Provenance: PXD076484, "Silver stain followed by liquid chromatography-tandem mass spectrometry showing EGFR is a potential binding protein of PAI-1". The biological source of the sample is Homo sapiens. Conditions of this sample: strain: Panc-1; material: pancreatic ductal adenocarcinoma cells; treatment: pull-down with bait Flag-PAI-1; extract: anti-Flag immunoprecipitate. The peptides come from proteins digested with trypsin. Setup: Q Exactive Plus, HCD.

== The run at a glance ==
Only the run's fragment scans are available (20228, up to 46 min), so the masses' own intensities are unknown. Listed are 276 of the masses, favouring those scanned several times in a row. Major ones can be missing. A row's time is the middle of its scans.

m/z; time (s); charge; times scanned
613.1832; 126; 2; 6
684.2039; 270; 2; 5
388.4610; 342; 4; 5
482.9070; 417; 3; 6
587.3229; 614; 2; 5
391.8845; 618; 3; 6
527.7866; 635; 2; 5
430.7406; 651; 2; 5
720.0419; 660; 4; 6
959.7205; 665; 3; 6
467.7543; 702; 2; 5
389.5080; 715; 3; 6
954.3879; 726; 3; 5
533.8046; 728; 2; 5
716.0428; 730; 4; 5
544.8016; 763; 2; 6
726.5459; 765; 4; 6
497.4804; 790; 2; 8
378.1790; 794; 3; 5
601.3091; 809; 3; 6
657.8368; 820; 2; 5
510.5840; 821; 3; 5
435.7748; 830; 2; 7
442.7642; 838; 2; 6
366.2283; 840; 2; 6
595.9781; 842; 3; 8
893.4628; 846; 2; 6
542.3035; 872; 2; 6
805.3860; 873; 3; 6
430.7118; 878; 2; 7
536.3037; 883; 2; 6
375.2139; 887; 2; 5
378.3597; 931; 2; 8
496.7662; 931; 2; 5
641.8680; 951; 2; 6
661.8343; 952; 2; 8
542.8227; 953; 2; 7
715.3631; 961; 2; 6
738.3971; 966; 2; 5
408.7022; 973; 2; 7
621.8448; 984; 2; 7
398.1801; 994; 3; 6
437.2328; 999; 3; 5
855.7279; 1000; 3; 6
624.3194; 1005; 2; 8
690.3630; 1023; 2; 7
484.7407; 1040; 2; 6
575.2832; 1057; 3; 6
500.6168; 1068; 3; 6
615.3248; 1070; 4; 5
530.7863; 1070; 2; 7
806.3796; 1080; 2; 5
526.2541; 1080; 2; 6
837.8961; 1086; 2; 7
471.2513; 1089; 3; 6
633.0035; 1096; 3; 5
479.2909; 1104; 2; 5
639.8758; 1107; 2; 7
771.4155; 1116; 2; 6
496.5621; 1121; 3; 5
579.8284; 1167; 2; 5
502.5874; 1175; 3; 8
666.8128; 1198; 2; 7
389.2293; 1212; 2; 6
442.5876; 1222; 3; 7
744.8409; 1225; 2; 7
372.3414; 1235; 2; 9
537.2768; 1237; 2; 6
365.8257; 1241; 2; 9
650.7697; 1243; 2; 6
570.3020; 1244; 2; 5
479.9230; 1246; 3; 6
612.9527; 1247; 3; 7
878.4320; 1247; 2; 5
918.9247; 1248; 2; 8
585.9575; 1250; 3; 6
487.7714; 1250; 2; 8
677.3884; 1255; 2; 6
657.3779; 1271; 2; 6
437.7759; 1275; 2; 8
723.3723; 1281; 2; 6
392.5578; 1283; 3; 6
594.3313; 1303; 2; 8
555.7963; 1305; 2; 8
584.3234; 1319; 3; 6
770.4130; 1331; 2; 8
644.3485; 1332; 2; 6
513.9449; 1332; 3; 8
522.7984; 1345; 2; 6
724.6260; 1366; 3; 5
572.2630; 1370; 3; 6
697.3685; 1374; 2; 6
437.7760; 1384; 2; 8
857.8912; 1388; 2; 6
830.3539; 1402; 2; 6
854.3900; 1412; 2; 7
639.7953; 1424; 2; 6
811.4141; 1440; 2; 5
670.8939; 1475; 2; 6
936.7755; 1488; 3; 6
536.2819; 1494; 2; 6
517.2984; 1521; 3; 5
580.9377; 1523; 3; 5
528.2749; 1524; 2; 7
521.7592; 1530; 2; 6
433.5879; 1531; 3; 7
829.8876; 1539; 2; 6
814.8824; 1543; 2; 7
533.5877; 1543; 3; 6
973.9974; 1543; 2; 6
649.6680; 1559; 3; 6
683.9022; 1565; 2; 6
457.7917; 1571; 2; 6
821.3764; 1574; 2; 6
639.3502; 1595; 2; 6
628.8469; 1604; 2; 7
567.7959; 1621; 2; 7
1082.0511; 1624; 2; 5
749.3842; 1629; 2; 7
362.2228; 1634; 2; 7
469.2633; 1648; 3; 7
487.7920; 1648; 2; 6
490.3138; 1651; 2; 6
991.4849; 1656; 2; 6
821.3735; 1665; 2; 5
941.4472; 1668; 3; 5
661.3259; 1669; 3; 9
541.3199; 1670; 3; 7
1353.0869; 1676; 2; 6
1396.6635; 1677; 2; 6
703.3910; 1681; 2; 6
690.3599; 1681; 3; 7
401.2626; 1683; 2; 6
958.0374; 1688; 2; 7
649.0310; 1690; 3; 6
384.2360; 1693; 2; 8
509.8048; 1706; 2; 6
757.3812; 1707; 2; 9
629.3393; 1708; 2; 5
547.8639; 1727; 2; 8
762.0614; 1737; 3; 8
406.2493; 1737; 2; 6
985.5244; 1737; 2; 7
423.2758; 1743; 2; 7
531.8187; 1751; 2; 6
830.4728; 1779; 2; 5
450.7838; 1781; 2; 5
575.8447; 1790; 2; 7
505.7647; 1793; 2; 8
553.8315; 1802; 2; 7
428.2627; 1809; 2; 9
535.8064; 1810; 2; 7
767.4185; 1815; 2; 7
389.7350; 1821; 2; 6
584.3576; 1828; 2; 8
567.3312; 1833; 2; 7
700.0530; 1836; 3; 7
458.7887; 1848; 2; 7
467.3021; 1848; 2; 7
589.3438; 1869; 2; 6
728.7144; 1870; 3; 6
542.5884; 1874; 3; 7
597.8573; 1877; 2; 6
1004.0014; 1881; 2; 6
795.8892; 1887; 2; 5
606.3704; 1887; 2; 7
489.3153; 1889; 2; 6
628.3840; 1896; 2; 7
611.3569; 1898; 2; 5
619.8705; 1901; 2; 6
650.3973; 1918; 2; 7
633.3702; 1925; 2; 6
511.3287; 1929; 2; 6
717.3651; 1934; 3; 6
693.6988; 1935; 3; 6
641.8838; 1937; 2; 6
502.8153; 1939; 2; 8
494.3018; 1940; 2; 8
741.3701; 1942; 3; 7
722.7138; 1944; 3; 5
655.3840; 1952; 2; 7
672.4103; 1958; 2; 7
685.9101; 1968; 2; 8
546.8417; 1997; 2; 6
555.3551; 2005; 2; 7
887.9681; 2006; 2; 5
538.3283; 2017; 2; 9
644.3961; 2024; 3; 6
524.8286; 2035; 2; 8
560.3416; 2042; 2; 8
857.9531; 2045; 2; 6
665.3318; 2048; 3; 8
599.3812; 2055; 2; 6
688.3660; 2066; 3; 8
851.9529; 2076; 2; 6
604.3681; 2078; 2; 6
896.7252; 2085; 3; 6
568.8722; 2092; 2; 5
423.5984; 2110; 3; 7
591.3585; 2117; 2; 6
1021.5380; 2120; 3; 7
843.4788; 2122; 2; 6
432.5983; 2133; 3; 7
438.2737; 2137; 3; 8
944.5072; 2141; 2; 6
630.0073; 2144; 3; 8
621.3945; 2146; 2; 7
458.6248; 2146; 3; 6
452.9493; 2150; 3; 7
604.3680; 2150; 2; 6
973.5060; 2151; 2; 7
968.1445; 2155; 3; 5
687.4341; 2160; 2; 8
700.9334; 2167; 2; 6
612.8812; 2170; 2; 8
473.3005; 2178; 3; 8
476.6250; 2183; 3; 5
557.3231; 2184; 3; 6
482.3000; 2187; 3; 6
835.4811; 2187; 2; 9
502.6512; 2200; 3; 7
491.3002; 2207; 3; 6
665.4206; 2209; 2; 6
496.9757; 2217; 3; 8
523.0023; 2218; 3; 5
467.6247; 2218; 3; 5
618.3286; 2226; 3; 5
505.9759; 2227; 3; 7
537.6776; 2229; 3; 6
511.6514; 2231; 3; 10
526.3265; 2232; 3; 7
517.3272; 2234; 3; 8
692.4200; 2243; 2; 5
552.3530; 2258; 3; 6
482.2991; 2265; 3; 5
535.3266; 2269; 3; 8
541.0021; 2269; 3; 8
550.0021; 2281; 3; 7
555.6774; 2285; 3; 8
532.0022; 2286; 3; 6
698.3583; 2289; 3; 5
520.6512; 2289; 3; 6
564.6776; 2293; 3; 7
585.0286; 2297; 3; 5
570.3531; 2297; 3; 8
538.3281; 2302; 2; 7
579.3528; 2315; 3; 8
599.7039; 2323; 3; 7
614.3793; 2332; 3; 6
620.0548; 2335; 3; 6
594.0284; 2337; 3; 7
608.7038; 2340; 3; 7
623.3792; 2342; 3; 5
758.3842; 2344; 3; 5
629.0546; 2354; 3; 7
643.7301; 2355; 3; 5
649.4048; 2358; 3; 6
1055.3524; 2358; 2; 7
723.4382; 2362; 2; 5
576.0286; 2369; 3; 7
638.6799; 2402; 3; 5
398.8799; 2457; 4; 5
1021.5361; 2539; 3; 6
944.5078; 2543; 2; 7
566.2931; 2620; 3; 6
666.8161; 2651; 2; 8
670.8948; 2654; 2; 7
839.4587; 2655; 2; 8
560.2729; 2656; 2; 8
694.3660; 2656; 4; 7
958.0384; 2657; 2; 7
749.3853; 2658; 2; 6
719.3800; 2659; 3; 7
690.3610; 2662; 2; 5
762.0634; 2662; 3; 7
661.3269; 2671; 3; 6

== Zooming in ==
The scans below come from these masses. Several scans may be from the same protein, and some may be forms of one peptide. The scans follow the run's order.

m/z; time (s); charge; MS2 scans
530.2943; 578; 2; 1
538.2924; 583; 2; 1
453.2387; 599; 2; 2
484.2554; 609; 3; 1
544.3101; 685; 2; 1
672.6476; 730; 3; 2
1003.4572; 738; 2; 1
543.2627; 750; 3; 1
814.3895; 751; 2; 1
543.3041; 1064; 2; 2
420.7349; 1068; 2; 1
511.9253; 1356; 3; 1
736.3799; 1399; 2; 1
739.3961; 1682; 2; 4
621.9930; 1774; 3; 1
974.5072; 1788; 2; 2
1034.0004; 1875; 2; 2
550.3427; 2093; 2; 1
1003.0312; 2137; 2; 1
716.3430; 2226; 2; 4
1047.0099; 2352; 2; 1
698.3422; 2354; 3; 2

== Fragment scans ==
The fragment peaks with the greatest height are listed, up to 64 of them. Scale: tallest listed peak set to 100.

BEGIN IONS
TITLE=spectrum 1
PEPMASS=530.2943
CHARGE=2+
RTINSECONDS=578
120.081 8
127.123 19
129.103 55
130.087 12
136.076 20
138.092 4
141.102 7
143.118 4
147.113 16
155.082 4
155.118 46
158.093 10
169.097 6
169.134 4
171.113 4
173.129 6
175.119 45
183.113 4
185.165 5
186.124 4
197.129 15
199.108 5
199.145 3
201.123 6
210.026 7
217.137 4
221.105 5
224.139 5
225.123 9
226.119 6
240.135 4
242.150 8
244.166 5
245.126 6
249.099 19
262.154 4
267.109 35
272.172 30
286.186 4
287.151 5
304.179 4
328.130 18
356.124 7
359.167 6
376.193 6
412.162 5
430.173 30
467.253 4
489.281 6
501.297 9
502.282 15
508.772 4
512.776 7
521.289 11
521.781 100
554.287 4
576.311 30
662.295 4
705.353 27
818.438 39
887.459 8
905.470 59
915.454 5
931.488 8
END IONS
Best hit: [+26.0157]-KSLESINSR, probability 0.90
From: Large ribosomal subunit protein eL30 (RPL30, P62888)
Peak labels: [(175.119, "y1"), (262.154, "y2"), (376.193, "y3"), (489.281, "y4"), (576.311, "y5"), (705.353, "y6"), (818.438, "y7"), (905.470, "y8"), (155.118, "b1"), (242.150, "b2"), (158.093, "y1-NH3"), (245.126, "y2-NH3"), (359.167, "y3-NH3"), (887.459, "y8-H2O"), (224.139, "b2-H2O"), (225.123, "b2-NH3"), (467.253, "b4-NH3"), (554.287, "b5-NH3"), (127.123, "a1"), (521.289, "p-H2O++"), (521.781, "p-NH3++"), (173.129, "internal SL-CO"), (183.113, "internal SL-H2O"), (201.123, "internal SL")]

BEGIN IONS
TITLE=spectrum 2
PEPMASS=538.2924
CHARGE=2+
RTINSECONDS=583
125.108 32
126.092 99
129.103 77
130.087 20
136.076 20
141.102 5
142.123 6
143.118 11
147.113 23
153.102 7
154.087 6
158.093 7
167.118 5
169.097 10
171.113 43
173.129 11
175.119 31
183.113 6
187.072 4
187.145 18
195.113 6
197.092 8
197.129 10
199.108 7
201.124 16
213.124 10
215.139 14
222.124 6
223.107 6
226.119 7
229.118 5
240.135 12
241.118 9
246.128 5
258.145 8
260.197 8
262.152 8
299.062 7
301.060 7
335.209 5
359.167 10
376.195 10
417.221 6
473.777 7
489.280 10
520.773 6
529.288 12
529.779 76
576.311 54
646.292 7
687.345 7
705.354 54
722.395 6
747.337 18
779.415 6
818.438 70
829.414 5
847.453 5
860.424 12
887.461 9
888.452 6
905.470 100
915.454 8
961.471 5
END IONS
Relative to scan 1, the neutral mass is about 16.00 Da heavier. Recurring here: scan 1's y1, y2, y3, y4, y5, y6, y7 and y8. Shifted by that mass: that scan's b1 to 171.113, b2 to 258.145.
Best hit: [+42.0106]-KSLESINSR, probability 0.90
From: Large ribosomal subunit protein eL30 (RPL30, P62888)
Peak labels: [(175.119, "y1"), (262.152, "y2"), (376.195, "y3"), (489.280, "y4"), (576.311, "y5"), (705.354, "y6"), (818.438, "y7"), (905.470, "y8"), (171.113, "b1"), (258.145, "b2"), (158.093, "y1-NH3"), (359.167, "y3-NH3"), (687.345, "y6-H2O"), (887.461, "y8-H2O"), (888.452, "y8-NH3"), (240.135, "b2-H2O"), (241.118, "b2-NH3"), (143.118, "a1"), (529.288, "p-H2O++"), (529.779, "p-NH3++"), (173.129, "internal SL-CO"), (183.113, "internal SL-H2O"), (201.124, "internal SL")]

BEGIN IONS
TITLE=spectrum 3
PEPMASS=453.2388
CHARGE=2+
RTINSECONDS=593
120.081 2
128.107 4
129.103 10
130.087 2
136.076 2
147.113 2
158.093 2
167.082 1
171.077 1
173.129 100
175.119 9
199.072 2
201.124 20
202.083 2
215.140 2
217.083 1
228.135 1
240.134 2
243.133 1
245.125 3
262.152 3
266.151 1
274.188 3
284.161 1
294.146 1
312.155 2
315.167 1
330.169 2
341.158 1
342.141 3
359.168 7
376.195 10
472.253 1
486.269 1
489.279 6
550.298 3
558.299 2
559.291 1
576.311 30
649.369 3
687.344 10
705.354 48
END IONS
Relative to scan 1, this peptide measures about 154.11 Da lighter. Recurring here: that scan's y1, y2, y3, y4, y5 and y6.
Best hit: SLESINSR, probability 0.99
From: Large ribosomal subunit protein eL30 (RPL30, P62888)
Peak labels: [(175.119, "y1"), (262.152, "y2"), (376.195, "y3"), (489.279, "y4"), (576.311, "y5"), (705.354, "y6"), (201.124, "b2"), (330.169, "b3"), (158.093, "y1-NH3"), (245.125, "y2-NH3"), (359.168, "y3-NH3"), (472.253, "y4-NH3"), (558.299, "y5-H2O"), (559.291, "y5-NH3"), (687.344, "y6-H2O"), (312.155, "b3-H2O"), (173.129, "a2"), (199.072, "internal ES-H2O"), (202.083, "internal NS"), (215.140, "internal LE-CO"), (217.083, "internal ES"), (228.135, "internal IN"), (243.133, "internal LE"), (315.167, "internal SIN")]

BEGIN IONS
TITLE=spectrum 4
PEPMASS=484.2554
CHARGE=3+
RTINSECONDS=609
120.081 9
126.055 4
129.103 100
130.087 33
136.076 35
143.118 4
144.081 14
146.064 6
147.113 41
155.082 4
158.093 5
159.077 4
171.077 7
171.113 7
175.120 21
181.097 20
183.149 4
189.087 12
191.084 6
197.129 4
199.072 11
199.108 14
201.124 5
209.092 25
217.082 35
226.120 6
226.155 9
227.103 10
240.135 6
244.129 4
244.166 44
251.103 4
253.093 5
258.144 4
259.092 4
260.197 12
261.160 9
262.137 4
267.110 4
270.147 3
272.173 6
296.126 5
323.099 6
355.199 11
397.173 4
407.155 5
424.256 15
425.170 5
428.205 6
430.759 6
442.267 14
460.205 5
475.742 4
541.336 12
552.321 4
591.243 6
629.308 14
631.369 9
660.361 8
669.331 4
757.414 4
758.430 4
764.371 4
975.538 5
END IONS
Best hit: MSEKDTKEEILK, probability 0.99
From: Centrin-2 (CETN2, P41208) (or a close relative)
Peak labels: [(147.113, "y1"), (260.197, "y2"), (631.369, "y5"), (430.759, "y7++"), (975.538, "y8"), (552.321, "y9++"), (660.361, "y11++"), (591.243, "b5"), (296.126, "b5++"), (129.103, "y1-H2O"), (130.087, "y1-NH3"), (191.084, "a2")]

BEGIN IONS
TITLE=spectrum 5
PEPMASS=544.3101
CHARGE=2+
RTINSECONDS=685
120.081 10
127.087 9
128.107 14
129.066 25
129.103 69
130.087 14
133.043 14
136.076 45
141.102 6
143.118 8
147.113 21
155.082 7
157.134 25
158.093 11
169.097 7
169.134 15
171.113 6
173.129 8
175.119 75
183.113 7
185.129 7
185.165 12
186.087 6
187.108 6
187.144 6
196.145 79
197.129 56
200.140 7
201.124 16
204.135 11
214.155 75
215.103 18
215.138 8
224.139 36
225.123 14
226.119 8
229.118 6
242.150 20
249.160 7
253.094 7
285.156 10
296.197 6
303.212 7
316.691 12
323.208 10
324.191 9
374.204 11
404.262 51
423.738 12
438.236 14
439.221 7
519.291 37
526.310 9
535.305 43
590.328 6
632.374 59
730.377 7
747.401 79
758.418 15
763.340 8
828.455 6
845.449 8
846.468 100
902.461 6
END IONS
Best hit: QIVDLDTKR, probability 0.99
From: p53 and DNA damage-regulated protein 1 (PDRG1, Q9NUG6)
Peak labels: [(175.119, "y1"), (303.212, "y2"), (404.262, "y3"), (519.291, "y4"), (632.374, "y5"), (316.691, "y5++"), (747.401, "y6"), (374.204, "y6++"), (846.468, "y7"), (423.738, "y7++"), (242.150, "b2"), (158.093, "y1-NH3"), (730.377, "y6-NH3"), (828.455, "y7-H2O"), (224.139, "b2-H2O"), (225.123, "b2-NH3"), (323.208, "b3-H2O"), (324.191, "b3-NH3"), (438.236, "b4-H2O"), (439.221, "b4-NH3"), (214.155, "a2"), (535.305, "p-H2O++"), (187.108, "internal VD-CO"), (201.124, "internal DL-CO"), (215.103, "internal VD"), (229.118, "internal DL")]

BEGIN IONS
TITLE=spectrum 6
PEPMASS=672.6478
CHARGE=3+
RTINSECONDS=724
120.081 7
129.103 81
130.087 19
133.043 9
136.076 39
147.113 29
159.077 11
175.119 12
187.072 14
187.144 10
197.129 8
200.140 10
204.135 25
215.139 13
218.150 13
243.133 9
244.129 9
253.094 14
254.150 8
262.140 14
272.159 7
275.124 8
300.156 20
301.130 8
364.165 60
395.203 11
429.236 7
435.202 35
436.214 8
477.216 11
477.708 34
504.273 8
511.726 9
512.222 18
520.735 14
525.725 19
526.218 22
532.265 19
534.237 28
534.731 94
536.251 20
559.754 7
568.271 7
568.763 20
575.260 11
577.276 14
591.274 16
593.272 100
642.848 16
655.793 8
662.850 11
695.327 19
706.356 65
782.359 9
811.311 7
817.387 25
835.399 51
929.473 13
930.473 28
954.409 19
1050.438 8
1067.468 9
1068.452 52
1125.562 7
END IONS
Best hit: TGVHHYSGN[+0.9840]NIELGTAC[+57.0215]GK, probability 0.90; or TGVHHYSGNN[+0.9840]IELGTAC[+57.0215]GK, probability 0.05
These differ only in where the modification sits.
From: Large ribosomal subunit protein eL30 (RPL30, P62888)
Peak labels under the best match: [(147.113, "y1"), (204.135, "y2"), (364.165, "y3"), (435.202, "y4"), (536.251, "y5"), (593.272, "y6"), (706.356, "y7"), (835.399, "y8"), (159.077, "b2"), (395.203, "b4"), (532.265, "b5"), (695.327, "b6"), (782.359, "b7"), (954.409, "b9"), (477.708, "b9++"), (1068.452, "b10"), (534.731, "b10++"), (591.274, "b11++"), (655.793, "b12++"), (129.103, "y1-H2O"), (130.087, "y1-NH3"), (575.260, "y6-H2O"), (817.387, "y8-H2O"), (930.473, "y9-H2O"), (1050.438, "b10-H2O"), (525.725, "b10-H2O++"), (526.218, "b10-NH3++"), (215.139, "internal IE-CO"), (243.133, "internal IE"), (254.150, "internal LGT-H2O"), (272.159, "internal LGT"), (275.124, "internal HH"), (300.156, "internal ELG"), (301.130, "internal HY"), (133.043, "immonium C(cam)"), (136.076, "immonium Y")]

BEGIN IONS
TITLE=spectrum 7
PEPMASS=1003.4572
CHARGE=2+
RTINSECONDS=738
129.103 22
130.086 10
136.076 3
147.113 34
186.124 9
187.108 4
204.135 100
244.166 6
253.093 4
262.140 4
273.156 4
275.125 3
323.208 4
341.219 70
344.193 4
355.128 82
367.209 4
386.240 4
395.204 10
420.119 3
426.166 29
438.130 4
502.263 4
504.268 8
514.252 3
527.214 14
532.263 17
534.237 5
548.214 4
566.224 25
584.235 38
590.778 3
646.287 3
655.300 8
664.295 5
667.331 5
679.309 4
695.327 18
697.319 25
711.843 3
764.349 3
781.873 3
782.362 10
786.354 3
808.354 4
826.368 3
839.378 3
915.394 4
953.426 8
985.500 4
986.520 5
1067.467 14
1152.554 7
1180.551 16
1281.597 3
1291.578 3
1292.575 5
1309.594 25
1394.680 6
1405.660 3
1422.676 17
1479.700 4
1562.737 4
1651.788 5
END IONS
Against scan 6, the neutral mass is about 10.02 Da lighter. Shared peaks include that scan's b4, b5, b6, b7, y1 and y2.
Best hit: TGVHHYSGNNIELGTAC[+47.9847]GK, probability 0.90
From: Large ribosomal subunit protein eL30 (RPL30, P62888)
Peak labels: [(147.113, "y1"), (204.135, "y2"), (355.128, "y3"), (426.166, "y4"), (527.214, "y5"), (584.235, "y6"), (697.319, "y7"), (826.368, "y8"), (395.204, "b4"), (532.263, "b5"), (695.327, "b6"), (782.362, "b7"), (839.378, "b8"), (953.426, "b9"), (1067.467, "b10"), (534.237, "b10++"), (1180.551, "b11"), (590.778, "b11++"), (1309.594, "b12"), (655.300, "b12++"), (1422.676, "b13"), (711.843, "b13++"), (1479.700, "b14"), (1651.788, "b16"), (129.103, "y1-H2O"), (130.086, "y1-NH3"), (186.124, "y2-H2O"), (187.108, "y2-NH3"), (566.224, "y6-H2O"), (679.309, "y7-H2O"), (808.354, "y8-H2O"), (514.252, "b5-H2O"), (764.349, "b7-H2O"), (1291.578, "b12-H2O"), (1292.575, "b12-NH3"), (1405.660, "b13-NH3"), (1562.737, "b15-H2O"), (781.873, "b15-H2O++"), (367.209, "a4"), (504.268, "a5"), (667.331, "a6"), (1152.554, "a11"), (1281.597, "a12"), (1394.680, "a13"), (275.125, "internal HH"), (136.076, "immonium Y")]

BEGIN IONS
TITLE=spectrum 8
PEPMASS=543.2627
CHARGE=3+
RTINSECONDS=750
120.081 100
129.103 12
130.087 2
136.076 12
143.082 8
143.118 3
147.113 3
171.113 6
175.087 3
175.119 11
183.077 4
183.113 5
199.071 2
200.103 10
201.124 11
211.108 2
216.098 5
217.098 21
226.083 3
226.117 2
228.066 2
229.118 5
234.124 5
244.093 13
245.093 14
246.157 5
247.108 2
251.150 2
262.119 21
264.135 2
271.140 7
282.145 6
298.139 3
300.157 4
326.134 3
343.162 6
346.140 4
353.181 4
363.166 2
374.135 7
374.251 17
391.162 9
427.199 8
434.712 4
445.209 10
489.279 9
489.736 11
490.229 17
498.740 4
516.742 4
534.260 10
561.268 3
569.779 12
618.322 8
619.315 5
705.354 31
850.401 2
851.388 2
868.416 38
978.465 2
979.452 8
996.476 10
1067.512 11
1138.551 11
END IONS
Best hit: FNEVAAQYSEDKAR, probability 0.99
From: Peptidyl-prolyl cis-trans isomerase NIMA-interacting 4 (PIN4, Q9Y237)
Peak labels: [(175.119, "y1"), (246.157, "y2"), (374.251, "y3"), (489.279, "y4"), (618.322, "y5"), (705.354, "y6"), (353.181, "y6++"), (868.416, "y7"), (434.712, "y7++"), (996.476, "y8"), (498.740, "y8++"), (1067.512, "y9"), (534.260, "y9++"), (1138.551, "y10"), (569.779, "y10++"), (619.315, "y11++"), (262.119, "b2"), (391.162, "b3"), (490.229, "b4"), (561.268, "b5"), (850.401, "y7-H2O"), (851.388, "y7-NH3"), (978.465, "y8-H2O"), (979.452, "y8-NH3"), (489.736, "y8-H2O++"), (245.093, "b2-NH3"), (374.135, "b3-NH3"), (234.124, "a2"), (363.166, "a3"), (143.082, "internal AA"), (143.118, "internal VA-CO"), (171.113, "internal VA"), (200.103, "internal AQ"), (201.124, "internal EV-CO"), (211.108, "internal EV-H2O"), (216.098, "internal NE-CO"), (226.083, "internal NE-H2O"), (229.118, "internal EV"), (244.093, "internal NE"), (271.140, "internal AAQ"), (282.145, "internal EVA-H2O"), (300.157, "internal EVA"), (343.162, "internal NEV"), (120.081, "immonium F"), (136.076, "immonium Y")]

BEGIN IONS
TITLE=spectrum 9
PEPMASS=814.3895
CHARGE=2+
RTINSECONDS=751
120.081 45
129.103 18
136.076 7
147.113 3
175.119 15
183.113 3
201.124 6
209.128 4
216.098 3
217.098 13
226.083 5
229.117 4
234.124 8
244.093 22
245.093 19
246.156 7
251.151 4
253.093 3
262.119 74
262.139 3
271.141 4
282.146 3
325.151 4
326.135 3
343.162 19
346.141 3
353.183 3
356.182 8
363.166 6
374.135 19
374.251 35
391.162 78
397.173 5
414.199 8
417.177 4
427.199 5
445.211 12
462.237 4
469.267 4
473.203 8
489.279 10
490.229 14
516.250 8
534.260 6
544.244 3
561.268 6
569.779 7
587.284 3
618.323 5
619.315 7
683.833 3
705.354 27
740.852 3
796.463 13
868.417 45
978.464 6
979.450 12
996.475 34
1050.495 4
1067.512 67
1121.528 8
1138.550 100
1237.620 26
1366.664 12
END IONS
The same neutral mass as scan 8, in a different charge state and at about the same time. Shared peaks include that scan's y6, y7, y8, y9, y9++, y10, y10++ and y11++.
Best hit: FNEVAAQYSEDKAR, probability 0.99
From: Peptidyl-prolyl cis-trans isomerase NIMA-interacting 4 (PIN4, Q9Y237)
Peak labels: [(175.119, "y1"), (246.156, "y2"), (374.251, "y3"), (489.279, "y4"), (618.323, "y5"), (705.354, "y6"), (868.417, "y7"), (996.475, "y8"), (1067.512, "y9"), (534.260, "y9++"), (1138.550, "y10"), (569.779, "y10++"), (1237.620, "y11"), (619.315, "y11++"), (1366.664, "y12"), (683.833, "y12++"), (740.852, "y13++"), (262.119, "b2"), (391.162, "b3"), (490.229, "b4"), (561.268, "b5"), (978.464, "y8-H2O"), (979.450, "y8-NH3"), (1050.495, "y9-NH3"), (1121.528, "y10-NH3"), (245.093, "b2-NH3"), (374.135, "b3-NH3"), (473.203, "b4-NH3"), (544.244, "b5-NH3"), (234.124, "a2"), (363.166, "a3"), (462.237, "a4"), (201.124, "internal EV-CO"), (216.098, "internal NE-CO"), (226.083, "internal NE-H2O"), (229.117, "internal EV"), (244.093, "internal NE"), (271.141, "internal AAQ"), (325.151, "internal NEV-H2O"), (343.162, "internal NEV"), (414.199, "internal NEVA"), (120.081, "immonium F"), (136.076, "immonium Y")]

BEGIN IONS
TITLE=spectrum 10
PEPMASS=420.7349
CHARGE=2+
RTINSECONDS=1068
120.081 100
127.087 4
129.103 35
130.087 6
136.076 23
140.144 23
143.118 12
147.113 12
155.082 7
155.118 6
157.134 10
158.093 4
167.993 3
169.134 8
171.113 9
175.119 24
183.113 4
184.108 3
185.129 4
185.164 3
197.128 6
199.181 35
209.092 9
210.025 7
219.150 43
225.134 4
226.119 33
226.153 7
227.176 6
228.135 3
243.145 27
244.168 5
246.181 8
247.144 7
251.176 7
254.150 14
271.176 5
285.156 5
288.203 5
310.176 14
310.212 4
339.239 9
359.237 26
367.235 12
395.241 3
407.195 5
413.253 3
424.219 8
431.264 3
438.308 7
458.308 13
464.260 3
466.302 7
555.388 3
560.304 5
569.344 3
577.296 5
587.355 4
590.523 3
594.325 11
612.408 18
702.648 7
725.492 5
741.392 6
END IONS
Best hit: VFGINKY, probability 0.90
From: ORM1-like protein 2 (ORMDL2, Q53FV1)
Peak labels: [(310.176, "y2"), (424.219, "y3"), (594.325, "y5"), (741.392, "y6"), (247.144, "b2"), (407.195, "y3-NH3"), (577.296, "y5-NH3"), (219.150, "a2"), (285.156, "internal GIN"), (413.253, "internal GINK"), (120.081, "immonium F"), (136.076, "immonium Y")]

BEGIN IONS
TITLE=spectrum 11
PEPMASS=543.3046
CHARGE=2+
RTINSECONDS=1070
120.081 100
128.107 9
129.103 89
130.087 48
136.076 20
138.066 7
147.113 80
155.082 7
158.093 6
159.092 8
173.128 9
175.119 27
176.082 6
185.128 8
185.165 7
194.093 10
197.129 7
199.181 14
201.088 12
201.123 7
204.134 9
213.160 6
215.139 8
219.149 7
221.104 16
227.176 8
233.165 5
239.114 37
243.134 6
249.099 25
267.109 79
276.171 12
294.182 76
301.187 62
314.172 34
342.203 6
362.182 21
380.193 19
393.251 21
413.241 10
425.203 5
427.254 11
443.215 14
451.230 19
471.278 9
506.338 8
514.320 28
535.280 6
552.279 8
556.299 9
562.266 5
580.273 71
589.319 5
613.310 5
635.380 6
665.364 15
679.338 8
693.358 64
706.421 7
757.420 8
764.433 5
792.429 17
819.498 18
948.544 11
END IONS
Best hit: HELAEIVFK, probability 0.99
From: Small ribosomal subunit protein uS17m (MRPS17, Q9Y2R5)
Peak labels: [(147.113, "y1"), (294.182, "y2"), (393.251, "y3"), (506.338, "y4"), (635.380, "y5"), (706.421, "y6"), (819.498, "y7"), (948.544, "y8"), (267.109, "b2"), (380.193, "b3"), (451.230, "b4"), (580.273, "b5"), (693.358, "b6"), (792.429, "b7"), (129.103, "y1-H2O"), (130.087, "y1-NH3"), (276.171, "y2-H2O"), (249.099, "b2-H2O"), (362.182, "b3-H2O"), (562.266, "b5-H2O"), (239.114, "a2"), (552.279, "a5"), (665.364, "a6"), (764.433, "a7"), (185.128, "internal LA"), (185.165, "internal IV-CO"), (201.088, "internal AE"), (213.160, "internal IV"), (215.139, "internal EL-CO"), (243.134, "internal EL"), (314.172, "internal ELA"), (342.203, "internal EIV"), (413.241, "internal AEIV"), (427.254, "internal LAEI"), (443.215, "internal ELAE"), (120.081, "immonium F")]

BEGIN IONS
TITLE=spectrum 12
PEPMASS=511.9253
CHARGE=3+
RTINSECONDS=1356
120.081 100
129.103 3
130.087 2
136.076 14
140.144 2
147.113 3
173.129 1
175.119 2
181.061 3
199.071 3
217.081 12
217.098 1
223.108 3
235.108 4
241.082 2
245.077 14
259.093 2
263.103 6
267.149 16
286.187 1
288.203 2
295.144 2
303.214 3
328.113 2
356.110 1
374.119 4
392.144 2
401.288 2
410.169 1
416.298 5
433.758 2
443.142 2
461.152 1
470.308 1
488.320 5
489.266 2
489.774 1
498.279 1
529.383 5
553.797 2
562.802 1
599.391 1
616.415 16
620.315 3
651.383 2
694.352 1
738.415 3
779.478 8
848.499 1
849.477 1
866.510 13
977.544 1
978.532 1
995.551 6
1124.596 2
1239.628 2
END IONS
Best hit: FFDEESYSLLRK, probability 0.99
From: Translocon-associated protein subunit delta (SSR4, P51571)
Peak labels: [(147.113, "y1"), (303.214, "y2"), (416.298, "y3"), (529.383, "y4"), (616.415, "y5"), (779.478, "y6"), (866.510, "y7"), (433.758, "y7++"), (995.551, "y8"), (498.279, "y8++"), (1124.596, "y9"), (562.802, "y9++"), (1239.628, "y10"), (620.315, "y10++"), (295.144, "b2"), (410.169, "b3"), (129.103, "y1-H2O"), (130.087, "y1-NH3"), (286.187, "y2-NH3"), (599.391, "y5-NH3"), (848.499, "y7-H2O"), (849.477, "y7-NH3"), (977.544, "y8-H2O"), (978.532, "y8-NH3"), (553.797, "y9-H2O++"), (267.149, "a2"), (199.071, "internal ES-H2O"), (217.081, "internal ES"), (235.108, "internal FD-CO"), (241.082, "internal EE-H2O"), (245.077, "internal DE"), (259.093, "internal EE"), (263.103, "internal FD"), (356.110, "internal DEE-H2O"), (374.119, "internal DEE"), (392.144, "internal FDE"), (461.152, "internal DEES"), (470.308, "internal SLLR"), (120.081, "immonium F"), (136.076, "immonium Y")]

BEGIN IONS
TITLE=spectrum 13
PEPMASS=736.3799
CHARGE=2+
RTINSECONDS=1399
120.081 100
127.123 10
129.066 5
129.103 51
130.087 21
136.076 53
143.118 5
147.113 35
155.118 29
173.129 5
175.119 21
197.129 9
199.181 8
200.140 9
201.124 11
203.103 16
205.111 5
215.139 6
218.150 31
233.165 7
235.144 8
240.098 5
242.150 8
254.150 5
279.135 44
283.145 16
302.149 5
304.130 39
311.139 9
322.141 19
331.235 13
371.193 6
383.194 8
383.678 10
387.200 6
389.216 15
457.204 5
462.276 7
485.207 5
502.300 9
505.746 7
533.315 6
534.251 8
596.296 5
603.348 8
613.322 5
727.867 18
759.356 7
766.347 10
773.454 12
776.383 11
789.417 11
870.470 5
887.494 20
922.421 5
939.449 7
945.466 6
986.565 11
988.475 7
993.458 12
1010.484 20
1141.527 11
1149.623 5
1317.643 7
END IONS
Best hit: [+26.0157]-KSEIEYYAMLAK, probability 0.90
From: Large ribosomal subunit protein eL30 (RPL30, P62888)
Peak labels: [(147.113, "y1"), (218.150, "y2"), (331.235, "y3"), (462.276, "y4"), (533.315, "y5"), (988.475, "y8"), (1317.643, "y11"), (155.118, "b1"), (242.150, "b2"), (371.193, "b3"), (613.322, "b5"), (776.383, "b6"), (939.449, "b7"), (1010.484, "b8"), (505.746, "b8++"), (1141.527, "b9"), (129.103, "y1-H2O"), (130.087, "y1-NH3"), (200.140, "y2-H2O"), (201.124, "y2-NH3"), (596.296, "b5-NH3"), (759.356, "b6-NH3"), (922.421, "b7-NH3"), (993.458, "b8-NH3"), (127.123, "a1"), (727.867, "p-NH3++"), (136.076, "immonium Y")]

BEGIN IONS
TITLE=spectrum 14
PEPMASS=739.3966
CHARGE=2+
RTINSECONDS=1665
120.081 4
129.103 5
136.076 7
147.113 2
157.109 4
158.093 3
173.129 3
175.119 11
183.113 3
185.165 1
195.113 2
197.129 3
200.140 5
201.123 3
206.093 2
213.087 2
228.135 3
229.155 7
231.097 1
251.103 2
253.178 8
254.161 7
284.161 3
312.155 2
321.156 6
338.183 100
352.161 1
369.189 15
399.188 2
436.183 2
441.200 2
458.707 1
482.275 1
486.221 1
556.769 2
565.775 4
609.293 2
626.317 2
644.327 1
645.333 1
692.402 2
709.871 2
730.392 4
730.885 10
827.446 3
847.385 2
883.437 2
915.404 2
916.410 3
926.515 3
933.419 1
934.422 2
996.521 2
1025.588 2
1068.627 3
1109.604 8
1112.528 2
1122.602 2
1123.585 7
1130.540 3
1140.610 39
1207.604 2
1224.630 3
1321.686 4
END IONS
Best hit: RPDLLTMVVDYR, probability 0.99
From: Astrocytic phosphoprotein PEA-15 (PEA15, Q15121)
Peak labels: [(175.119, "y1"), (338.183, "y2"), (883.437, "y7"), (996.521, "y8"), (1109.604, "y9"), (1224.630, "y10"), (1321.686, "y11"), (254.161, "b2"), (369.189, "b3"), (482.275, "b4"), (827.446, "b7"), (926.515, "b8"), (1025.588, "b9"), (1140.610, "b10"), (157.109, "y1-H2O"), (158.093, "y1-NH3"), (321.156, "y2-NH3"), (436.183, "y3-NH3"), (1207.604, "y10-NH3"), (352.161, "b3-NH3"), (1122.602, "b10-H2O"), (1123.585, "b10-NH3"), (730.392, "p-H2O++"), (730.885, "p-NH3++"), (213.087, "internal PD"), (136.076, "immonium Y")]

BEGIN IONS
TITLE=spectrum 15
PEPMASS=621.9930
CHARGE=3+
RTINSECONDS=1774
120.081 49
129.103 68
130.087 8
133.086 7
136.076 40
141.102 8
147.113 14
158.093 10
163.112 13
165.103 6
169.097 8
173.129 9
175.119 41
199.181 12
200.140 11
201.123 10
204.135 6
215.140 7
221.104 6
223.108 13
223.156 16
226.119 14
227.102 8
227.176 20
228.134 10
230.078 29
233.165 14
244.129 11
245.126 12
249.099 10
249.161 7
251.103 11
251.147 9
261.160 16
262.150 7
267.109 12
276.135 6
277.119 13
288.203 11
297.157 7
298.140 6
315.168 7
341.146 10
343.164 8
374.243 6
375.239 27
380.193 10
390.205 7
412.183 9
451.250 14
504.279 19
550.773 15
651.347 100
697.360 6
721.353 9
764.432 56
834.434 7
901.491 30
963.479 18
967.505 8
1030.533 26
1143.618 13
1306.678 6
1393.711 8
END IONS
Best hit: KDNLSYIEHIFEISR, probability 0.99
From: Astrocytic phosphoprotein PEA-15 (PEA15, Q15121)
Peak labels: [(175.119, "y1"), (262.150, "y2"), (375.239, "y3"), (504.279, "y4"), (651.347, "y5"), (764.432, "y6"), (901.491, "y7"), (451.250, "y7++"), (1030.533, "y8"), (1143.618, "y9"), (1306.678, "y10"), (1393.711, "y11"), (697.360, "y11++"), (244.129, "b2"), (721.353, "b6"), (834.434, "b7"), (963.479, "b8"), (550.773, "b9++"), (158.093, "y1-NH3"), (245.126, "y2-NH3"), (226.119, "b2-H2O"), (227.102, "b2-NH3"), (341.146, "b3-NH3"), (173.129, "internal LS-CO"), (200.140, "internal NL-CO"), (201.123, "internal LS"), (223.108, "internal SY-CO"), (228.134, "internal NL"), (230.078, "internal DN"), (233.165, "internal IF-CO"), (249.099, "internal EH-H2O"), (251.103, "internal SY"), (261.160, "internal IF"), (267.109, "internal EH"), (277.119, "internal FE"), (297.157, "internal NLS-H2O"), (315.168, "internal NLS"), (343.164, "internal DNL"), (380.193, "internal IEH"), (390.205, "internal IFE"), (120.081, "immonium F"), (136.076, "immonium Y")]

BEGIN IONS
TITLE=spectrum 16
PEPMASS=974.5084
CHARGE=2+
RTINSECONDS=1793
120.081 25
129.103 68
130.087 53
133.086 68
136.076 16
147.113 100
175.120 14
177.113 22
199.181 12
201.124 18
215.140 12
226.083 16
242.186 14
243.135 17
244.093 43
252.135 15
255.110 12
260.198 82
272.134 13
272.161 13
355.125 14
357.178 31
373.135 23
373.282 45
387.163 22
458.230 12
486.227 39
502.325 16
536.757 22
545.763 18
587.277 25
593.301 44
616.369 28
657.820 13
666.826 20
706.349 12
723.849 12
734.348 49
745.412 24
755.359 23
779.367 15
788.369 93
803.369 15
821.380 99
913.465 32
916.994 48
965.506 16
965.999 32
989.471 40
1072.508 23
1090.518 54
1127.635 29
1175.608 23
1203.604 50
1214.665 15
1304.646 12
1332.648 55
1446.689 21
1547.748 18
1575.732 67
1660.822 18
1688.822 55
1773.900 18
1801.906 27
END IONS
Best hit: DRDVTFSPATIENELIK, probability 0.99
From: Mesencephalic astrocyte-derived neurotrophic factor (MANF, P55145)
Peak labels: [(147.113, "y1"), (260.198, "y2"), (373.282, "y3"), (502.325, "y4"), (616.369, "y5"), (745.412, "y6"), (1127.635, "y10"), (1214.665, "y11"), (916.994, "y16++"), (272.134, "b2"), (387.163, "b3"), (486.227, "b4"), (587.277, "b5"), (734.348, "b6"), (821.380, "b7"), (989.471, "b9"), (1090.518, "b10"), (545.763, "b10++"), (1203.604, "b11"), (1332.648, "b12"), (666.826, "b12++"), (1446.689, "b13"), (723.849, "b13++"), (1575.732, "b14"), (788.369, "b14++"), (1688.822, "b15"), (1801.906, "b16"), (129.103, "y1-H2O"), (130.087, "y1-NH3"), (242.186, "y2-H2O"), (255.110, "b2-NH3"), (803.369, "b7-H2O"), (1072.508, "b10-H2O"), (536.757, "b10-H2O++"), (593.301, "b11-H2O++"), (657.820, "b12-H2O++"), (779.367, "b14-H2O++"), (706.349, "a6"), (1175.608, "a11"), (1304.646, "a12"), (1547.748, "a14"), (1660.822, "a15"), (1773.900, "a16"), (965.506, "p-H2O++"), (965.999, "p-NH3++"), (201.124, "internal VT"), (215.140, "internal TI"), (226.083, "internal EN-H2O"), (243.135, "internal IE"), (244.093, "internal EN"), (355.125, "internal ENE-H2O"), (357.178, "internal IEN"), (373.135, "internal ENE"), (120.081, "immonium F")]

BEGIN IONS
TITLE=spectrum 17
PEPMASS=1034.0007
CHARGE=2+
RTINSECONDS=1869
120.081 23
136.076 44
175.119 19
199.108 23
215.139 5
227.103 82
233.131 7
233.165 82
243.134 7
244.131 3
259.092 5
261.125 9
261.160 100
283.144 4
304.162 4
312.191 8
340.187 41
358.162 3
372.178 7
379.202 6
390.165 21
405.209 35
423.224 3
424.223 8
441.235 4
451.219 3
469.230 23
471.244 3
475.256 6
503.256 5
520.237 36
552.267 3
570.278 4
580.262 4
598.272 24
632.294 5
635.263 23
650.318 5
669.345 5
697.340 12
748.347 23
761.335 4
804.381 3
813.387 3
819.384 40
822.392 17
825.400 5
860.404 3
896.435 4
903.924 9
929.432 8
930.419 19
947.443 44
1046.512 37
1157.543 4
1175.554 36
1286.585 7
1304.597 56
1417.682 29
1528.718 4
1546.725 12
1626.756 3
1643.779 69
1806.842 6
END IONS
Best hit: IFYPEIEEVQALDDTER, probability 0.99
From: Deoxyuridine 5'-triphosphate nucleotidohydrolase, mitochondrial (DUT, P33316)
Peak labels: [(175.119, "y1"), (304.162, "y2"), (405.209, "y3"), (520.237, "y4"), (635.263, "y5"), (748.347, "y6"), (819.384, "y7"), (947.443, "y8"), (1046.512, "y9"), (1175.554, "y10"), (1304.597, "y11"), (1417.682, "y12"), (1546.725, "y13"), (1643.779, "y14"), (822.392, "y14++"), (1806.842, "y15"), (903.924, "y15++"), (261.160, "b2"), (424.223, "b3"), (650.318, "b5"), (929.432, "y8-H2O"), (930.419, "y8-NH3"), (1157.543, "y10-H2O"), (1286.585, "y11-H2O"), (1528.718, "y13-H2O"), (1626.756, "y14-NH3"), (813.387, "y14-H2O++"), (233.165, "a2"), (199.108, "internal PE-CO"), (215.139, "internal EI-CO"), (227.103, "internal PE"), (243.134, "internal EI"), (259.092, "internal EE"), (261.125, "internal YP"), (340.187, "internal PEI"), (358.162, "internal EEV"), (372.178, "internal EIE"), (390.165, "internal YPE"), (469.230, "internal PEIE"), (471.244, "internal IEEV"), (598.272, "internal PEIEE"), (697.340, "internal PEIEEV"), (120.081, "immonium F"), (136.076, "immonium Y")]

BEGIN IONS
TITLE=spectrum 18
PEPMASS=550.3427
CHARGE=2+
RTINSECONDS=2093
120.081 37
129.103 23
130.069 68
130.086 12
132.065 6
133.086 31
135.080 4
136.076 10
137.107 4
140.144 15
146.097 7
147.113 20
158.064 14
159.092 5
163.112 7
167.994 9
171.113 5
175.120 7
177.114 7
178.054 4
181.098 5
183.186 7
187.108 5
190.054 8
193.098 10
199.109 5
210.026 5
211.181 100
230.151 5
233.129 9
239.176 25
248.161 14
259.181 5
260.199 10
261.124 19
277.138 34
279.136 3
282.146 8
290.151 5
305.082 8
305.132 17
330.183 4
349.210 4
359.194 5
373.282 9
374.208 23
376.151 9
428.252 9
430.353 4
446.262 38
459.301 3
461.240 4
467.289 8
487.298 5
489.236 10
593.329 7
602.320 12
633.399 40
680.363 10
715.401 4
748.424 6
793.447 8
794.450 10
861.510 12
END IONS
Best hit: [+26.0157]-LVLDPYLLK, probability 0.85; or something unlisted, probability 0.15
From: Small ribosomal subunit protein uS17m (MRPS17, Q9Y2R5)
Peak labels: [(147.113, "y1"), (260.199, "y2"), (373.282, "y3"), (633.399, "y5"), (748.424, "y6"), (861.510, "y7"), (239.176, "b2"), (467.289, "b4"), (129.103, "y1-H2O"), (130.086, "y1-NH3"), (211.181, "a2"), (374.208, "internal PYL"), (376.151, "internal DPY"), (489.236, "internal LDPY"), (136.076, "immonium Y")]

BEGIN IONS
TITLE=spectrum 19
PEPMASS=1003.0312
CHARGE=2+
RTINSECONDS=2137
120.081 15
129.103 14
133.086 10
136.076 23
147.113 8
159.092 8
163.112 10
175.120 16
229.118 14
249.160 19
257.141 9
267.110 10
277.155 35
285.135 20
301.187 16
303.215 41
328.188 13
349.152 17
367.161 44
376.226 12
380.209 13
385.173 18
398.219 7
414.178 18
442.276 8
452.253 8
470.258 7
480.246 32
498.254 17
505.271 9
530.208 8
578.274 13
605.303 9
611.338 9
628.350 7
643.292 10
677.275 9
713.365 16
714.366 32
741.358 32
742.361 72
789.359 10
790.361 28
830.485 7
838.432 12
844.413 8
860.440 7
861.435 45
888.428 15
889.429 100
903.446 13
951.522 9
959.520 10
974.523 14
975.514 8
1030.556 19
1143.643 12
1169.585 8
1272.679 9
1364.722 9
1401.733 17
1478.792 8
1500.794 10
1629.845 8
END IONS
Best hit: YLVEVEELAEEVLADKR, probability 0.99
From: p53 and DNA damage-regulated protein 1 (PDRG1, Q9NUG6)
Peak labels: [(175.120, "y1"), (303.215, "y2"), (830.485, "y7"), (959.520, "y8"), (1030.556, "y9"), (1143.643, "y10"), (1272.679, "y11"), (1401.733, "y12"), (1500.794, "y13"), (1629.845, "y14"), (277.155, "b2"), (376.226, "b3"), (505.271, "b4"), (975.514, "b8"), (844.413, "b7-H2O"), (249.160, "a2"), (328.188, "internal VEV"), (136.076, "immonium Y")]

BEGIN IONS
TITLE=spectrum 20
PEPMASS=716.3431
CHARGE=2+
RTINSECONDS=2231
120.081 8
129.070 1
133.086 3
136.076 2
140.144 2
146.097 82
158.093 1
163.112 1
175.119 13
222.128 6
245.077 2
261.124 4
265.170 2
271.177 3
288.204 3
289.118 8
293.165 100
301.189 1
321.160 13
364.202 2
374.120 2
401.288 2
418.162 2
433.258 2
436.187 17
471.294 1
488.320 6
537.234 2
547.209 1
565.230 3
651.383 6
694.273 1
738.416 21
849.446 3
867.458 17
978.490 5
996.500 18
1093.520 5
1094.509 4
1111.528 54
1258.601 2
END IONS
Best hit: [+26.0157]-FFDEESYSLLR, probability 0.80; or something unlisted, probability 0.20
From: Translocon-associated protein subunit delta (SSR4, P51571), if the peptide is right
Peak labels: [(175.119, "y1"), (288.204, "y2"), (401.288, "y3"), (488.320, "y4"), (651.383, "y5"), (738.416, "y6"), (867.458, "y7"), (996.500, "y8"), (1111.528, "y9"), (1258.601, "y10"), (321.160, "b2"), (436.187, "b3"), (565.230, "b4"), (694.273, "b5"), (158.093, "y1-NH3"), (271.177, "y2-NH3"), (471.294, "y4-NH3"), (849.446, "y7-H2O"), (978.490, "y8-H2O"), (1093.520, "y9-H2O"), (1094.509, "y9-NH3"), (146.097, "a1"), (293.165, "a2"), (537.234, "a4"), (245.077, "internal DE"), (374.120, "internal DEE"), (120.081, "immonium F"), (136.076, "immonium Y")]

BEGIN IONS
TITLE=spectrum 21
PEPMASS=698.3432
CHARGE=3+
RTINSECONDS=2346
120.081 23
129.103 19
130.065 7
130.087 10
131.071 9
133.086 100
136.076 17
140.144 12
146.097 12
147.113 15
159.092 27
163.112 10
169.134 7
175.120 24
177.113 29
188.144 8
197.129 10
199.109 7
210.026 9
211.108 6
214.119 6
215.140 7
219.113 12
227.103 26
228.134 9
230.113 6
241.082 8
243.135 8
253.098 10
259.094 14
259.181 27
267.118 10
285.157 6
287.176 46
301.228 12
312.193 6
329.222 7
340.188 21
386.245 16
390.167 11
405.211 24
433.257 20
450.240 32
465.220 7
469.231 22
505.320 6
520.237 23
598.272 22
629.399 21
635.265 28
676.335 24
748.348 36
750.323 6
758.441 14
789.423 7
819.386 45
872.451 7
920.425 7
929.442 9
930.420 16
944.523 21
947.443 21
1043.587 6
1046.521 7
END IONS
Relative to scan 17, the neutral mass is about 26.02 Da heavier. Shared peaks include that scan's y1, y3, y4, y5, y6, y7, y8 and y9. Shifted by that mass: that scan's b2 to 287.176, b3 to 450.240, b5 to 676.335.
Best hit: [+26.0157]-IFYPEIEEVQALDDTER, probability 0.90
From: Deoxyuridine 5'-triphosphate nucleotidohydrolase, mitochondrial (DUT, P33316)
Peak labels: [(175.120, "y1"), (405.211, "y3"), (520.237, "y4"), (635.265, "y5"), (748.348, "y6"), (819.386, "y7"), (947.443, "y8"), (1046.521, "y9"), (287.176, "b2"), (450.240, "b3"), (676.335, "b5"), (789.423, "b6"), (929.442, "y8-H2O"), (930.420, "y8-NH3"), (465.220, "y8-H2O++"), (259.181, "a2"), (340.188, "internal PEI"), (390.167, "internal YPE"), (469.231, "internal PEIE"), (598.272, "internal PEIEE"), (120.081, "immonium F"), (136.076, "immonium Y")]

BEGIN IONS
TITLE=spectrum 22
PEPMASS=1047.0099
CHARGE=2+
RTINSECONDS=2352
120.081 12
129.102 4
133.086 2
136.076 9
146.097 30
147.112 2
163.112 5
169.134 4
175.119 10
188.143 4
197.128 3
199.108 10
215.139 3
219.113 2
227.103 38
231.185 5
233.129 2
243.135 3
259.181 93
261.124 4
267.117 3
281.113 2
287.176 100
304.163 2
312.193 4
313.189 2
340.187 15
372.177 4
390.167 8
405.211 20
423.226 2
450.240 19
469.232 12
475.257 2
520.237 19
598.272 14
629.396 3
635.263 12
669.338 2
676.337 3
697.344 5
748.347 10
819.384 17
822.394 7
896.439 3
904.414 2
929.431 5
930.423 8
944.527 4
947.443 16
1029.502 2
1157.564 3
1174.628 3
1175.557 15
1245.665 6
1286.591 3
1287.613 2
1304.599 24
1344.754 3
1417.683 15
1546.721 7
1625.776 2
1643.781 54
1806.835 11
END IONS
The same neutral mass as scan 21, in a different charge state and at about the same time. The peaks in common include scan 21's b5, y1, y3, y4, y5, y6, y7 and y8.
Best hit: [+26.0157]-IFYPEIEEVQALDDTER, probability 0.85; or something unlisted, probability 0.15
From: Deoxyuridine 5'-triphosphate nucleotidohydrolase, mitochondrial (DUT, P33316)
Peak labels: [(175.119, "y1"), (304.163, "y2"), (405.211, "y3"), (520.237, "y4"), (635.263, "y5"), (748.347, "y6"), (819.384, "y7"), (947.443, "y8"), (1175.557, "y10"), (1304.599, "y11"), (1417.683, "y12"), (1546.721, "y13"), (1643.781, "y14"), (822.394, "y14++"), (1806.835, "y15"), (287.176, "b2"), (450.240, "b3"), (676.337, "b5"), (929.431, "y8-H2O"), (930.423, "y8-NH3"), (1286.591, "y11-H2O"), (1625.776, "y14-H2O"), (1029.502, "b8-H2O"), (259.181, "a2"), (199.108, "internal PE-CO"), (215.139, "internal EI-CO"), (227.103, "internal PE"), (233.129, "internal YP-CO"), (243.135, "internal EI"), (261.124, "internal YP"), (313.189, "internal QAL"), (340.187, "internal PEI"), (372.177, "internal EIE"), (390.167, "internal YPE"), (469.232, "internal PEIE"), (598.272, "internal PEIEE"), (697.344, "internal PEIEEV"), (120.081, "immonium F"), (136.076, "immonium Y")]

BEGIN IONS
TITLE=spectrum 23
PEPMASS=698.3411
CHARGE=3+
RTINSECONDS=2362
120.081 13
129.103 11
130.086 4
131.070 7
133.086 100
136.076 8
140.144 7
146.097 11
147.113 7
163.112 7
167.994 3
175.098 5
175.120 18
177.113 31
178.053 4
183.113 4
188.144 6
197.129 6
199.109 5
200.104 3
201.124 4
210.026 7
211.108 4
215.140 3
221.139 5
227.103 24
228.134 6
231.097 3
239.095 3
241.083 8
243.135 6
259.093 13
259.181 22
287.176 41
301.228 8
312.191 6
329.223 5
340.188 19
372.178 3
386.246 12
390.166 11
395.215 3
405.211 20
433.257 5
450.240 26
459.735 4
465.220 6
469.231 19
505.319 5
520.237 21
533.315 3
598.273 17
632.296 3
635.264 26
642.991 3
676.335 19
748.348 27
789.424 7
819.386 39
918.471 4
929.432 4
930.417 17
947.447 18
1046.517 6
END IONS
Same neutral mass as scan 22, in a different charge state and at about the same time. Shared peaks include scan 22's b5, y1, y3, y4, y5, y6, y7 and y8.
Best hit: [+26.0157]-IFYPEIEEVQALDDTER, probability 0.85; or something unlisted, probability 0.15
From: Deoxyuridine 5'-triphosphate nucleotidohydrolase, mitochondrial (DUT, P33316)
Peak labels: [(175.120, "y1"), (405.211, "y3"), (520.237, "y4"), (635.264, "y5"), (748.348, "y6"), (819.386, "y7"), (947.447, "y8"), (1046.517, "y9"), (287.176, "b2"), (450.240, "b3"), (676.335, "b5"), (789.424, "b6"), (918.471, "b7"), (929.432, "y8-H2O"), (930.417, "y8-NH3"), (465.220, "y8-H2O++"), (259.181, "a2"), (199.109, "internal PE-CO"), (200.104, "internal QA"), (215.140, "internal EI-CO"), (227.103, "internal PE"), (228.134, "internal VQ"), (231.097, "internal TE"), (241.083, "internal EE-H2O"), (243.135, "internal EI"), (259.093, "internal EE"), (340.188, "internal PEI"), (372.178, "internal EIE"), (390.166, "internal YPE"), (469.231, "internal PEIE"), (598.273, "internal PEIEE"), (120.081, "immonium F"), (136.076, "immonium Y")]

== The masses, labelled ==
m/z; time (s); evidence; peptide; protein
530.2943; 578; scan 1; [+26.0157]-KSLESINSR; RPL30
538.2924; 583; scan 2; [+42.0106]-KSLESINSR; RPL30
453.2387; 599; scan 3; SLESINSR; RPL30
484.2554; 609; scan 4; MSEKDTKEEILK; CETN2 (or a close relative)
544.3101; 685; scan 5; QIVDLDTKR; PDRG1
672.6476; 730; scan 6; TGVHHYSGN[+0.9840]NIELGTAC[+57.0215]GK (site uncertain); RPL30
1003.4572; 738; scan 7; TGVHHYSGNNIELGTAC[+47.9847]GK; RPL30
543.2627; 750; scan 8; FNEVAAQYSEDKAR; PIN4
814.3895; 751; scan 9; FNEVAAQYSEDKAR; PIN4
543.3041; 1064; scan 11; HELAEIVFK; MRPS17
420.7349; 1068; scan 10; VFGINKY; ORMDL2
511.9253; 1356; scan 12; FFDEESYSLLRK; SSR4
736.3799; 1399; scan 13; [+26.0157]-KSEIEYYAMLAK; RPL30
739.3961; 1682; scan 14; RPDLLTMVVDYR; PEA15
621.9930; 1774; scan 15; KDNLSYIEHIFEISR; PEA15
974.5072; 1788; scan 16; DRDVTFSPATIENELIK; MANF
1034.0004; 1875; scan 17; IFYPEIEEVQALDDTER; DUT
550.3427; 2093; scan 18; [+26.0157]-LVLDPYLLK; MRPS17
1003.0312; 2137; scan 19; YLVEVEELAEEVLADKR; PDRG1
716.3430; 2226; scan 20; [+26.0157]-FFDEESYSLLR (uncertain); SSR4, if the peptide is right
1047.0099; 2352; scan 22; [+26.0157]-IFYPEIEEVQALDDTER; DUT
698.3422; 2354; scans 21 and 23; [+26.0157]-IFYPEIEEVQALDDTER; DUT

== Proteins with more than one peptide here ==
- Scans 1, 2, 3, 6, 7 and 13: 4 peptides of Large ribosomal subunit protein eL30 (RPL30, P62888). These scans cover residues 9-17 and 57-87 of its 115 residues.
- Scans 5 and 19: 2 peptides of p53 and DNA damage-regulated protein 1 (PDRG1, Q9NUG6). These scans cover residues 12-37 of its 133 residues.
- Scans 11 and 18: 2 peptides of Small ribosomal subunit protein uS17m (MRPS17, Q9Y2R5). These scans cover residues 33-41 and 79-87 of its 130 residues.
- Scans 14 and 15: 2 peptides of Astrocytic phosphoprotein PEA-15 (PEA15, Q15121). These scans cover residues 57-83 of its 130 residues.